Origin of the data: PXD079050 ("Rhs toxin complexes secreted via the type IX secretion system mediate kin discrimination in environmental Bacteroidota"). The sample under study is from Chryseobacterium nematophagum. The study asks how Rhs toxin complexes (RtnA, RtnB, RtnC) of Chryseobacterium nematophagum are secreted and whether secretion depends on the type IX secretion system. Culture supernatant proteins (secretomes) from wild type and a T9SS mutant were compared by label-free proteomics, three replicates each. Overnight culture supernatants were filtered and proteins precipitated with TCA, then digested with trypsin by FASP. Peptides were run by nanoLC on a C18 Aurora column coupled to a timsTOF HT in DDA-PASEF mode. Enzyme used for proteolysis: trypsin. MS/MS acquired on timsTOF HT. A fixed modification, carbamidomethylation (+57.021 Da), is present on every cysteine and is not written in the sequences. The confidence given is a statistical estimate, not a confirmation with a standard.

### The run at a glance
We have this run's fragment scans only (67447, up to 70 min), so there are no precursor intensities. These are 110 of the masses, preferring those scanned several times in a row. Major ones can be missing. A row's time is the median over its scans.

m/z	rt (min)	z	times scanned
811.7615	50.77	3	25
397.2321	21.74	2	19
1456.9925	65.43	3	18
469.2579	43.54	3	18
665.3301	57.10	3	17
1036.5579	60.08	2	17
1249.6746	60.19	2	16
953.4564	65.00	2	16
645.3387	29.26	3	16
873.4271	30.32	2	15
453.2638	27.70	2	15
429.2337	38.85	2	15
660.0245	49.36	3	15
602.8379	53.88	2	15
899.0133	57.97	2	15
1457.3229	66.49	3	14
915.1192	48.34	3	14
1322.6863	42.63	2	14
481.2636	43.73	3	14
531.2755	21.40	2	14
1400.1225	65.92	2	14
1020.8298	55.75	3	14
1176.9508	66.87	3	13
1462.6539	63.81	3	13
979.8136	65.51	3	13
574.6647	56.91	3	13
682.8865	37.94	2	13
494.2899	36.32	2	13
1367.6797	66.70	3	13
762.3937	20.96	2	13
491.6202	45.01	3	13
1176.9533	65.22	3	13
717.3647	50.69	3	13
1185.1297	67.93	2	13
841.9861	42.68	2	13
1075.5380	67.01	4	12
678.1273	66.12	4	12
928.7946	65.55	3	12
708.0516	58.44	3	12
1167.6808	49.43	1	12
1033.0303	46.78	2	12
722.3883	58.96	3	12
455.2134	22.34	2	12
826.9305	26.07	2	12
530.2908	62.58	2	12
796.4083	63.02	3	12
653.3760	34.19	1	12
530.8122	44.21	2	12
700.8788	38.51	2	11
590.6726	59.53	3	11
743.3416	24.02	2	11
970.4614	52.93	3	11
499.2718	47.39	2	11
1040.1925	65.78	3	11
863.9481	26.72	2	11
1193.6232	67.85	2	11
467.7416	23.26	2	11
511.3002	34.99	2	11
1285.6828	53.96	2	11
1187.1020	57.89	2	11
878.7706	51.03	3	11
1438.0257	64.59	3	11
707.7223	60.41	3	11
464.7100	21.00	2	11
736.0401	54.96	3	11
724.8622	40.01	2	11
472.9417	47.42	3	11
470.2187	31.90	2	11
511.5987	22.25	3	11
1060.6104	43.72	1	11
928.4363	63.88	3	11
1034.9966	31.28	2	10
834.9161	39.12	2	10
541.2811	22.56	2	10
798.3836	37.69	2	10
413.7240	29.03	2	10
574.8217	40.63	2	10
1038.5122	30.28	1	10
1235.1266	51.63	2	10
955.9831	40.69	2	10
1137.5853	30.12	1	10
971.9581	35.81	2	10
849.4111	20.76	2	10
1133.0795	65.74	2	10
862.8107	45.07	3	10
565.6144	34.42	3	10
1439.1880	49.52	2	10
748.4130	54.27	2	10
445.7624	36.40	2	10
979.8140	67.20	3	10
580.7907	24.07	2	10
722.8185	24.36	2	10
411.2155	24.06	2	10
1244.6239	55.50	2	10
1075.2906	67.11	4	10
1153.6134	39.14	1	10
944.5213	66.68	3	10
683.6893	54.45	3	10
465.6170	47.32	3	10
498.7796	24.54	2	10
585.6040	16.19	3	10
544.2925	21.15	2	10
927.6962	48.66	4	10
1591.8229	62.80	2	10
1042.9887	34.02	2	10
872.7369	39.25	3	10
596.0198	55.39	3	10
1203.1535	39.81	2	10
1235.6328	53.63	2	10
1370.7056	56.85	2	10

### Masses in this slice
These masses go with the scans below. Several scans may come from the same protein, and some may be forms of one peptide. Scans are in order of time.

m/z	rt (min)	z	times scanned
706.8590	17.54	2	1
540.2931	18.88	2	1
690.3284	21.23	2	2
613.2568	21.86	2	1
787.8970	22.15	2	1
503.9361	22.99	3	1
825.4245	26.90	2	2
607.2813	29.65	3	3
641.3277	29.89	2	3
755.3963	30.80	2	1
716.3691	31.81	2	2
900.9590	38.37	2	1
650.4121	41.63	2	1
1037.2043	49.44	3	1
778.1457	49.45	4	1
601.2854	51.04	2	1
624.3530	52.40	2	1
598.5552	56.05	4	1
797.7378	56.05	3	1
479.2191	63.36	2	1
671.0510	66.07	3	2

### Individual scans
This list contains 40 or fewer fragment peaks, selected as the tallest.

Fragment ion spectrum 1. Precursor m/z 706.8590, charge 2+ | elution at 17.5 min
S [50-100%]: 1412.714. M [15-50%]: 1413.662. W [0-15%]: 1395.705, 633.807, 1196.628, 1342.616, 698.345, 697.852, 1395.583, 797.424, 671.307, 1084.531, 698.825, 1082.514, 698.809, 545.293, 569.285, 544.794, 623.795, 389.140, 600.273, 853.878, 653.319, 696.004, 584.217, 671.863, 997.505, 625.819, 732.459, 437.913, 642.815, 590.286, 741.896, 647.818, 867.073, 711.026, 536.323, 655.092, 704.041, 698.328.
Ranking:
1. TNISAEHREVEK [0.90]
Protein: Uncharacterized protein (D1631_03220, A0A3M7TD98)
Matched peaks:
mz,ion
569.29,b10(2+)
633.81,b11(2+)
647.82,y11-NH3(2+)
697.85,precursor-H2O(2+)
698.35,precursor-NH3(2+)
797.42,y6
997.51,y8
1084.53,y9
1412.71,precursor

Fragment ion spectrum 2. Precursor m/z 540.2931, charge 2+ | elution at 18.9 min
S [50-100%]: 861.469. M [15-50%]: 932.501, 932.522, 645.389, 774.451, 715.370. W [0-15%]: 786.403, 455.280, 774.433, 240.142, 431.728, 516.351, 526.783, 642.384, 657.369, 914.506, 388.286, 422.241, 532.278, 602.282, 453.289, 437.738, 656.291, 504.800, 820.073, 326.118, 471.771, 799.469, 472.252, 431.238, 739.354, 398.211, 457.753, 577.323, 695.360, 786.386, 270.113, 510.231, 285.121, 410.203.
Ranking:
1. FASEEQKIK [0.99]
Protein: Cyclohex-1-ene-1-carbonyl-CoA dehydrogenase (D1632_13455, A0A3M7LAQ8)
Matched peaks:
mz,ion
388.29,y3
431.24,y7(2+)
457.75,y8-H2O(2+)
516.35,y4
645.39,y5
774.43,y6
861.47,y7
914.51,y8-H2O
932.50,y8

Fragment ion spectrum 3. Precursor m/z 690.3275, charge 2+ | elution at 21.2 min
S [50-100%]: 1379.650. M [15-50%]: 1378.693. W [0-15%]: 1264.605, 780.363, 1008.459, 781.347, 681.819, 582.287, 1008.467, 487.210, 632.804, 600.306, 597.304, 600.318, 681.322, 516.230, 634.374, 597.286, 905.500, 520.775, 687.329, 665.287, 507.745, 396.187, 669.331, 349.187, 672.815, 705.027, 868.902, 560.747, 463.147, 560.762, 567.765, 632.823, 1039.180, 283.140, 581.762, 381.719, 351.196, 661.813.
Ranking:
1. DAGKDISESGAMAK [0.99]
Protein: Cyclohex-1-ene-1-carbonyl-CoA dehydrogenase (D1632_13455, A0A3M7LAQ8)
Matched peaks:
mz,ion
349.19,y3
487.21,b5
516.23,b11(2+)
581.76,b12(2+)
582.29,b6-H2O
597.30,y12(2+)
600.31,b6
632.82,y13(2+)
669.33,b7-H2O
681.32,precursor-H2O(2+)
681.82,precursor-NH3(2+)
687.33,b7
780.36,y8
1008.47,y10
1264.61,y13
1379.65,precursor

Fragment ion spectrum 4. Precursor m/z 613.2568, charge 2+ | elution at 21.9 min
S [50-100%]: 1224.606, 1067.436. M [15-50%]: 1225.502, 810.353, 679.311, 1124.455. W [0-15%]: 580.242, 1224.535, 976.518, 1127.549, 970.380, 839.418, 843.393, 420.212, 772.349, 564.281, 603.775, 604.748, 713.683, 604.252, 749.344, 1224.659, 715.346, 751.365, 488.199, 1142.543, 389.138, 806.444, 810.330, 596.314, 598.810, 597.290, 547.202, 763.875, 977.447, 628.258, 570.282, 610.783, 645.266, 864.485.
Ranking:
1. TGPCMVCGSEK [0.99]
Protein: NAD(P)H-dependent oxidoreductase subunit E (D1631_05235, A0A3M7TDM6)
Matched peaks:
mz,ion
420.21,y4
488.20,PCMV internal
547.20,b5
580.24,y5
604.25,precursor-H2O(2+)
604.75,precursor-NH3(2+)
628.26,b6-H2O
679.31,y6
810.35,y7
970.38,y8
1067.44,y9
1124.46,y10
1225.50,precursor

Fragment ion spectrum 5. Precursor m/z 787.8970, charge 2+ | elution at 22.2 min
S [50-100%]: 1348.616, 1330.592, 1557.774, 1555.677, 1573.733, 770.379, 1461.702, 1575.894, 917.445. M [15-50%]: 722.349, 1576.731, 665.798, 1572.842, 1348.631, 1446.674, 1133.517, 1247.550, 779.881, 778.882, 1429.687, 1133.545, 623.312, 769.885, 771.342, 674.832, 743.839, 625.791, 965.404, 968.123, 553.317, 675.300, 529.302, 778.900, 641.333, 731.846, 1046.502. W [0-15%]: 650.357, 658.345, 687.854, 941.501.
Ranking:
1. ILTNSEFENDKHK [0.99]
Protein: Uncharacterized protein (D1631_03220, A0A3M7TD98)
Matched peaks:
mz,ion
529.30,b5
641.33,y5
658.35,b6
665.80,y11-H2O(2+)
722.35,y12-H2O(2+)
770.38,y6
778.88,precursor-H2O(2+)
917.45,y7
1046.50,y8
1133.52,y9
1247.55,y10
1330.59,y11-H2O
1348.62,y11
1461.70,y12

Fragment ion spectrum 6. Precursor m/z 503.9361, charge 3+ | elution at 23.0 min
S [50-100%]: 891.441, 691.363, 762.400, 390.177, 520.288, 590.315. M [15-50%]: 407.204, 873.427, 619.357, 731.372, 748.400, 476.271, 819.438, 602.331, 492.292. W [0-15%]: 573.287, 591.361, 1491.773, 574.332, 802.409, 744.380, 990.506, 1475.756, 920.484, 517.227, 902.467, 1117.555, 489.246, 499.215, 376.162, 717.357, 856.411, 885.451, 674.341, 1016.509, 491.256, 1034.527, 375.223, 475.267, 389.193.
Ranking:
1. ITQIYEGTSEIQK [0.60]
Protein: Cyclohex-1-ene-1-carbonyl-CoA dehydrogenase (D1632_13455, A0A3M7LAQ8), if the peptide is right
Matched peaks:
mz,ion
619.36,b5
731.37,b6-NH3
744.38,y7-H2O
748.40,b6
762.40,y7
873.43,y8-H2O
891.44,y8

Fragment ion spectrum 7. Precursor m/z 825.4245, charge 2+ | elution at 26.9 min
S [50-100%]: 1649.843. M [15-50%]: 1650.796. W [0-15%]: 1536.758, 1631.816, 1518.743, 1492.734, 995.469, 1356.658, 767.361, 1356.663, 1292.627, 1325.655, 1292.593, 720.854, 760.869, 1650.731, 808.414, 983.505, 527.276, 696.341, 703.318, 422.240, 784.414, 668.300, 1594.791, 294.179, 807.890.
Ranking:
1. IPNTTKEVSEEQFK [0.90]
Protein: Probable transcriptional regulatory protein D1632_04175 (D1632_04175, A0A3M7LF70)
Matched peaks:
mz,ion
294.18,y2
422.24,y3
527.28,b5
767.36,y6
784.41,b7
995.47,y8
1325.66,y11
1356.66,b12
1518.74,y13-H2O
1536.76,y13
1649.84,precursor

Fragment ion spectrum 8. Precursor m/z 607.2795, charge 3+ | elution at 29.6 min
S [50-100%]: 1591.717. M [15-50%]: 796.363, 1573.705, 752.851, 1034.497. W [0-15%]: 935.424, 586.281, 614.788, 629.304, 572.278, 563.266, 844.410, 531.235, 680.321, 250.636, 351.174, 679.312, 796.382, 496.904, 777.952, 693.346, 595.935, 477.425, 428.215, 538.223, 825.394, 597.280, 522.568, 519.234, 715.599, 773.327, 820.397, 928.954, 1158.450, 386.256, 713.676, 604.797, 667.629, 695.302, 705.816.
Ranking:
1. DISFEGHVDEEQMKR [0.99]
Protein: OsmC family peroxiredoxin (D1632_15315, A0A3M7LA79)
Matched peaks:
mz,ion
586.28,y9(2+)
614.79,y10(2+)
679.31,y11(2+)
752.85,y12(2+)
796.36,y13(2+)
820.40,y6
935.42,y7
1034.50,y8
1573.71,y13-H2O
1591.72,y13

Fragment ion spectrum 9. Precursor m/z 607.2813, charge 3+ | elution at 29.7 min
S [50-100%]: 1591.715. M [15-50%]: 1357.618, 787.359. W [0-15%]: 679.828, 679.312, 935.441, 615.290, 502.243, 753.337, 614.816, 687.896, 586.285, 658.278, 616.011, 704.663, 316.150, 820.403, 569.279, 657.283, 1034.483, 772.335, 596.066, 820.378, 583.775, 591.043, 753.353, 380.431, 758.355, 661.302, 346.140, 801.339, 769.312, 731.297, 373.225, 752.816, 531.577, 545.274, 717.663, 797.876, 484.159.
The same precursor as scan 8 and at about the same time. Recurring here: scan 8's y6, y7, y8, y9(2+), y11(2+) and y13.
Ranking:
1. DISFEGHVDEEQMKR [0.99]
Protein: OsmC family peroxiredoxin (D1632_15315, A0A3M7LA79)
Matched peaks:
mz,ion
316.15,b3
586.29,y9(2+)
679.31,y11(2+)
787.36,y13-H2O(2+)
820.40,y6
935.44,y7
1034.48,y8
1357.62,y11
1591.72,y13

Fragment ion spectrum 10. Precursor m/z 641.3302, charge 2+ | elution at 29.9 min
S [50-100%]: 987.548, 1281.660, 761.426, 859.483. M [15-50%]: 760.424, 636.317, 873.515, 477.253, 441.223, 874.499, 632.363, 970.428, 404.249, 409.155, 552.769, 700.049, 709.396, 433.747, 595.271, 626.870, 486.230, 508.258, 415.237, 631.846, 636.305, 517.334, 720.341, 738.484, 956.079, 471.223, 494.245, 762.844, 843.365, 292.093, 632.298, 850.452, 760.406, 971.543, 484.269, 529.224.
Ranking:
1. MYNIQDLKEK [0.99]
Protein: Uncharacterized protein (D1631_03220, A0A3M7TD98)
Matched peaks:
mz,ion
404.25,y3
409.16,b3
471.22,NIQD internal
517.33,y4
632.36,y5
760.42,y6
873.52,y7
987.55,y8
1281.66,precursor

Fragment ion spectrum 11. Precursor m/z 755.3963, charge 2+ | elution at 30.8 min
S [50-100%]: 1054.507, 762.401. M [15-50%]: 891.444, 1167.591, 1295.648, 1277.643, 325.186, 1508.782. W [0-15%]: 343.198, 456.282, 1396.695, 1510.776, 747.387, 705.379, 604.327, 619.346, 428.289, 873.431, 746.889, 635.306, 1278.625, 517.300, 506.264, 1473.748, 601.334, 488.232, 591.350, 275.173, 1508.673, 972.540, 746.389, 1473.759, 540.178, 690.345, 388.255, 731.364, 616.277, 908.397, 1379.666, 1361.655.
Ranking:
1. ITQIYEGTSEIQK [0.99]
Protein: Cyclohex-1-ene-1-carbonyl-CoA dehydrogenase (D1632_13455, A0A3M7LAQ8)
Matched peaks:
mz,ion
275.17,y2
325.19,b3-H2O
343.20,b3
388.26,y3
428.29,a4
456.28,b4
506.26,TQIY internal
517.30,y4
591.35,a5
601.33,b5-H2O
604.33,y5
619.35,b5
690.35,y12-NH3(2+)
705.38,y6
731.36,b6-NH3
746.39,precursor-H2O(2+)
746.89,precursor-H2O(2+) isotope
747.39,precursor-H2O(2+) 2nd isotope
762.40,y7
873.43,y8-H2O
891.44,y8
1054.51,y9
1167.59,y10
1277.64,y11-H2O
1278.63,y11-NH3
1295.65,y11
1379.67,y12-NH3
1396.70,y12

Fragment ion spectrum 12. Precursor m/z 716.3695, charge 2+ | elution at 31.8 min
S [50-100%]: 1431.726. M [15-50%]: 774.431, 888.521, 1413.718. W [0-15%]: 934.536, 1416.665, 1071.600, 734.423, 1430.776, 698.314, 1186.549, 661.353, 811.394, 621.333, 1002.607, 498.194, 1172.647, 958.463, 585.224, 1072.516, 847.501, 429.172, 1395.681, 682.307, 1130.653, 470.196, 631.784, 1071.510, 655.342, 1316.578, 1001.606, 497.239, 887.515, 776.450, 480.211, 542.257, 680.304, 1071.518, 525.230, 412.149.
Ranking:
1. GSDTHSLIFNNVK [0.99]
Protein: Cyclohex-1-ene-1-carbonyl-CoA dehydrogenase (D1632_13455, A0A3M7LAQ8)
Matched peaks:
mz,ion
470.20,a5
498.19,b5
585.22,b6
621.33,y5
680.30,b7-H2O
698.31,b7
734.42,y6
811.39,b8
847.50,y7
934.54,y8
958.46,b9
1071.60,y9
1072.52,b10
1172.65,y10
1186.55,b11
1431.73,precursor

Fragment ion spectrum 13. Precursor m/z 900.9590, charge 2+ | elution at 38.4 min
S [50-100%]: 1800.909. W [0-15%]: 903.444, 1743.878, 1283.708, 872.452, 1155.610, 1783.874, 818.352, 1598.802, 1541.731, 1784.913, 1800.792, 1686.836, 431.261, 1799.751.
Ranking:
1. TTAEDKGDYYLLNGIK [0.90]
Protein: Cyclohex-1-ene-1-carbonyl-CoA dehydrogenase (D1632_13455, A0A3M7LAQ8)
Matched peaks:
mz,ion
431.26,y4
818.35,b8
1155.61,y10
1283.71,y11
1541.73,b14
1598.80,y14
1800.91,precursor

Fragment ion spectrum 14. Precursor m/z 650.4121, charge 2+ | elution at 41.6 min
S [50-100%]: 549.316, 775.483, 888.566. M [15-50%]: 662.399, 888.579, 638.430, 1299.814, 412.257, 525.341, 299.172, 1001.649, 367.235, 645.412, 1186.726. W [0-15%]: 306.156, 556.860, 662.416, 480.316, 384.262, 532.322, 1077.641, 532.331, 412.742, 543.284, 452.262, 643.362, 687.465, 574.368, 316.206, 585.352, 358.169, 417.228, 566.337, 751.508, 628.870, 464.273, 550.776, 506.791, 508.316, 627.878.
Ranking:
1. IGQILLIPHAPK [0.99]
Protein: Alkaline phosphatase family protein (D1632_17130, A0A3M7L5N5)
Matched peaks:
mz,ion
299.17,b3
306.16,PHA internal
384.26,a4
412.26,b4
452.26,y4
508.32,b5-NH3
525.34,b5
549.32,y5
585.35,y11-NH3(2+)
638.43,b6
662.40,y6
751.51,b7
775.48,y7
888.57,y8
1001.65,y9
1186.73,y11
1299.81,precursor

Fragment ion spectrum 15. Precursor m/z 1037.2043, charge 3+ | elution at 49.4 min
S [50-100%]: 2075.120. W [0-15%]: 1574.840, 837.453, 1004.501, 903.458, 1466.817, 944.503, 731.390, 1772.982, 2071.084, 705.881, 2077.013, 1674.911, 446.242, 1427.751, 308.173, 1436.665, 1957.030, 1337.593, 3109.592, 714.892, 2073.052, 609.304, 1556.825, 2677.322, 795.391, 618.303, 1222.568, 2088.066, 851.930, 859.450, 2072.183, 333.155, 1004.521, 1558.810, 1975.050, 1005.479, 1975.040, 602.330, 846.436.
Ranking:
1. AVHYFIKPQETLFVVDSMTGQDAVNTAK [0.90]
Protein: Signal recognition particle protein (ffh, A0A3M7L6I7)
Matched peaks:
mz,ion
308.17,b3
618.30,b5
705.88,b12-NH3(2+)
731.39,b6
837.45,b14(2+)
846.44,y8
903.46,y9
944.50,b16(2+)
1004.50,y10
1222.57,y12
1337.59,y13
1427.75,b12
1436.67,y14
1556.83,b13-H2O
1574.84,b13
1772.98,b15
1957.03,b17-H2O
1975.04,b17
2088.07,b18-H2O
2677.32,b24
Probably co-isolated: NFAIYPNPSKDEVNILLK (2+, m/z 1038.06): b3 333.16, b4 446.24, b5 609.30, y13 1466.82

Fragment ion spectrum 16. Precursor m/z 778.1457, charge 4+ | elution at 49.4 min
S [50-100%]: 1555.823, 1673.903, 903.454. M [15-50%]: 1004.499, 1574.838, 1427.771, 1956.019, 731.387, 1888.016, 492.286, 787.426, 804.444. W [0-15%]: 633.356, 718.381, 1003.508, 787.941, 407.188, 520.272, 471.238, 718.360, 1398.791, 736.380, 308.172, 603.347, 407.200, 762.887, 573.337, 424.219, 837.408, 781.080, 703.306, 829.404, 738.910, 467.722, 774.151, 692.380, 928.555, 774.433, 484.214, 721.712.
Same neutral mass as scan 15, in a different charge state and at about the same time. The peaks in common include scan 15's b3, b6, b12, b13, y9 and y10.
Ranking:
1. AVHYFIKPQETLFVVDSMTGQDAVNTAK [0.90]
Protein: Signal recognition particle protein (ffh, A0A3M7L6I7)
Matched peaks:
mz,ion
308.17,b3
471.24,b4
603.35,y6
718.38,y7
731.39,b6
736.38,b19(3+)
829.40,y8-NH3
903.45,y9
1004.50,y10
1427.77,b12
1574.84,b13
1673.90,b14
1888.02,b16

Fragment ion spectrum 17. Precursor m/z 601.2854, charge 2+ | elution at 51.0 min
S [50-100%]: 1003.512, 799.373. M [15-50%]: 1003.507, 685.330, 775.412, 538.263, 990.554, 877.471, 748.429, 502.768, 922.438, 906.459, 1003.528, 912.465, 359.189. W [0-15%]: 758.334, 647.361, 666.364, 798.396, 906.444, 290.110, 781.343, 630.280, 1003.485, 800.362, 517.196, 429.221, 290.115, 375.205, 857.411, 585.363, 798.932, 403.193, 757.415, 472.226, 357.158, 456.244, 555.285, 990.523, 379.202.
Ranking: no peptide assigned

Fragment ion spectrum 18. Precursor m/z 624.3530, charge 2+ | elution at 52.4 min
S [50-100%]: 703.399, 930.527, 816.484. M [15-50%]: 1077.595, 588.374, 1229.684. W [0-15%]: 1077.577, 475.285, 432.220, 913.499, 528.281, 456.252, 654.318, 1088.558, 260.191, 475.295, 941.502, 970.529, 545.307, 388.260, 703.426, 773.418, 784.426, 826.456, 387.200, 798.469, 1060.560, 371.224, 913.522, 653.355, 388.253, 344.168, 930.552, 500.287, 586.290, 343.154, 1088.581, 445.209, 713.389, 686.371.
Ranking:
1. GIFNIDLSQIK [0.99]
Protein: Probable transcriptional regulatory protein D1632_04175 (D1632_04175, A0A3M7LF70)
Matched peaks:
mz,ion
371.22,y3-NH3
388.25,y3
432.22,b4
475.29,y4
528.28,b5-NH3
545.31,b5
588.37,y5
686.37,y6-NH3
703.40,y6
773.42,b7
798.47,y7-H2O
816.48,y7
913.50,y8-NH3
930.53,y8
1060.56,y9-NH3
1077.60,y9

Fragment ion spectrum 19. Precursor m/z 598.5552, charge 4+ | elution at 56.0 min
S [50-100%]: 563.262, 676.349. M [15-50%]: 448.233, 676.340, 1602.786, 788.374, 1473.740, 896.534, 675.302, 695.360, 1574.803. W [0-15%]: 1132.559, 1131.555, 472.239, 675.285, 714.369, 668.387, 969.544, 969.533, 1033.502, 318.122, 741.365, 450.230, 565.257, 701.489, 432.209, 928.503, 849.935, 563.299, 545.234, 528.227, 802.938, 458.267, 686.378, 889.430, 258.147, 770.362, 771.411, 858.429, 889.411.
Ranking:
1. FFHENLTIEKVDEILDLCR [0.99]
Protein: NAD(P)H-dependent oxidoreductase subunit E (D1631_05235, A0A3M7TDM6)
Matched peaks:
mz,ion
258.15,EK internal
318.12,y2-NH3
432.21,b3
448.23,y3
472.24,EKVD internal
563.26,y4
675.29,b5
676.35,y5
695.36,y11(2+)
770.36,b6-H2O
771.41,y6-H2O
788.37,b6
849.94,b14-NH3(2+)
858.43,b14(2+)
889.41,b7
1033.50,y8
1131.56,b9
1132.56,y9
1473.74,b12
1602.79,b13

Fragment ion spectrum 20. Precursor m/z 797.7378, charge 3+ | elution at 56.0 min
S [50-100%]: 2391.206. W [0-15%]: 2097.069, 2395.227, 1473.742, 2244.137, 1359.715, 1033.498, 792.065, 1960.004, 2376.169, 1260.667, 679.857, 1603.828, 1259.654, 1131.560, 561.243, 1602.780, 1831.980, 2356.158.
Same neutral mass as scan 19, at another charge and at about the same time. Recurring here: scan 19's b9, b12, b13 and y8.
Ranking:
1. FFHENLTIEKVDEILDLCR [0.99]
Protein: NAD(P)H-dependent oxidoreductase subunit E (D1631_05235, A0A3M7TDM6)
Matched peaks:
mz,ion
561.24,b4
679.86,b11(2+)
792.07,precursor-NH3(3+)
1033.50,y8
1131.56,b9
1259.65,b10
1260.67,y10
1473.74,b12
1602.78,b13
1603.83,y13
1960.00,y16
2097.07,y17
2244.14,y18
2391.21,precursor

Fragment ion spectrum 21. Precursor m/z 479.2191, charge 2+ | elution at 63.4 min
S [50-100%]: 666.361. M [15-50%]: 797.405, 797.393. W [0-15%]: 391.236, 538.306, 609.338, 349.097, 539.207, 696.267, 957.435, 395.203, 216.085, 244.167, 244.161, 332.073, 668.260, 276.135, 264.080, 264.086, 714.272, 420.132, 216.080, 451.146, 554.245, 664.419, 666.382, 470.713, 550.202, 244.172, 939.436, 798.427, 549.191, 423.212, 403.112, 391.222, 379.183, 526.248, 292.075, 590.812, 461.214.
Ranking: no peptide assigned

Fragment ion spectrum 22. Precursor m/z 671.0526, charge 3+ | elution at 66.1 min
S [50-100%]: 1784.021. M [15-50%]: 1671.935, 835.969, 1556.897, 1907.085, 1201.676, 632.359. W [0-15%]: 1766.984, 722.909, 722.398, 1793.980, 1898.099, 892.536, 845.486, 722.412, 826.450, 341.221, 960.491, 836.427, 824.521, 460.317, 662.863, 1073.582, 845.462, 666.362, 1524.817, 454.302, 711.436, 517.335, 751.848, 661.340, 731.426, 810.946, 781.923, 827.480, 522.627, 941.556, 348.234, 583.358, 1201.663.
Ranking:
1. NIINILEKIDNVDGLLSK [0.99]
Protein: Uncharacterized protein (D1631_03220, A0A3M7TD98)
Matched peaks:
mz,ion
341.22,b3
454.30,IINI internal
460.32,y4
517.34,y5
632.36,y6
722.41,y13(2+)
722.91,y13(2+) isotope
731.43,y7
835.97,y15(2+)
845.46,y8
960.49,y9
1073.58,y10
1201.68,y11
1556.90,y14
1766.98,y16-NH3
1784.02,y16

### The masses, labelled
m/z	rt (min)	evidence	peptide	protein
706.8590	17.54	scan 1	TNISAEHREVEK	Uncharacterized protein (A0A3M7TD98)
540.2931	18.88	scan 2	FASEEQKIK	Cyclohex-1-ene-1-carbonyl-CoA dehydrogenase (A0A3M7LAQ8)
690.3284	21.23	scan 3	DAGKDISESGAMAK	Cyclohex-1-ene-1-carbonyl-CoA dehydrogenase (A0A3M7LAQ8)
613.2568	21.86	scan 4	TGPCMVCGSEK	NAD(P)H-dependent oxidoreductase subunit E (A0A3M7TDM6)
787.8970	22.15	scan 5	ILTNSEFENDKHK	Uncharacterized protein (A0A3M7TD98)
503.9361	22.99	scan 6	ITQIYEGTSEIQK (uncertain)	Cyclohex-1-ene-1-carbonyl-CoA dehydrogenase (A0A3M7LAQ8), if the peptide is right
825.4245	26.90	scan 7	IPNTTKEVSEEQFK	Probable transcriptional regulatory protein D1632_04175 (A0A3M7LF70)
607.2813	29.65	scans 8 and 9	DISFEGHVDEEQMKR	OsmC family peroxiredoxin (A0A3M7LA79)
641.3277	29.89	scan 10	MYNIQDLKEK	Uncharacterized protein (A0A3M7TD98)
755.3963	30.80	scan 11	ITQIYEGTSEIQK	Cyclohex-1-ene-1-carbonyl-CoA dehydrogenase (A0A3M7LAQ8)
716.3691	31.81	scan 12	GSDTHSLIFNNVK	Cyclohex-1-ene-1-carbonyl-CoA dehydrogenase (A0A3M7LAQ8)
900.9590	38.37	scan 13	TTAEDKGDYYLLNGIK	Cyclohex-1-ene-1-carbonyl-CoA dehydrogenase (A0A3M7LAQ8)
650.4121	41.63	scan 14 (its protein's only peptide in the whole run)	IGQILLIPHAPK	Alkaline phosphatase family protein (A0A3M7L5N5) (rests on one peptide)
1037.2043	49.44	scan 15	AVHYFIKPQETLFVVDSMTGQDAVNTAK	ffh
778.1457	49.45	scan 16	AVHYFIKPQETLFVVDSMTGQDAVNTAK	ffh
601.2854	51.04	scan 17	not assigned	-
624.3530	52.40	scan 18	GIFNIDLSQIK	Probable transcriptional regulatory protein D1632_04175 (A0A3M7LF70)
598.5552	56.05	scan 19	FFHENLTIEKVDEILDLCR	NAD(P)H-dependent oxidoreductase subunit E (A0A3M7TDM6)
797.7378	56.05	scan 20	FFHENLTIEKVDEILDLCR	NAD(P)H-dependent oxidoreductase subunit E (A0A3M7TDM6)
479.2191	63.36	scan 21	not assigned	-
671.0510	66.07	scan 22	NIINILEKIDNVDGLLSK	Uncharacterized protein (A0A3M7TD98)

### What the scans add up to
- Scans 1, 5, 10 and 22: 4 peptides of Uncharacterized protein (D1631_03220, A0A3M7TD98). These scans cover residues 1-10, 17-34, 187-199 and 400-411 of its 486 residues.
- Scans 2, 3, 11, 12 and 13: 5 peptides of Cyclohex-1-ene-1-carbonyl-CoA dehydrogenase (D1632_13455, A0A3M7LAQ8). These scans cover residues 101-109, 139-154, 206-218, 307-320 and 358-370 of its 379 residues. Scan 6 may belong here too.
- Scans 4, 19 and 20: 2 peptides of NAD(P)H-dependent oxidoreductase subunit E (D1631_05235, A0A3M7TDM6). These scans cover residues 90-100 and 144-162 of its 169 residues.
- Scans 7 and 18: 2 peptides of Probable transcriptional regulatory protein D1632_04175 (D1632_04175, A0A3M7LF70). These scans cover residues 135-145 and 201-214 of its 246 residues.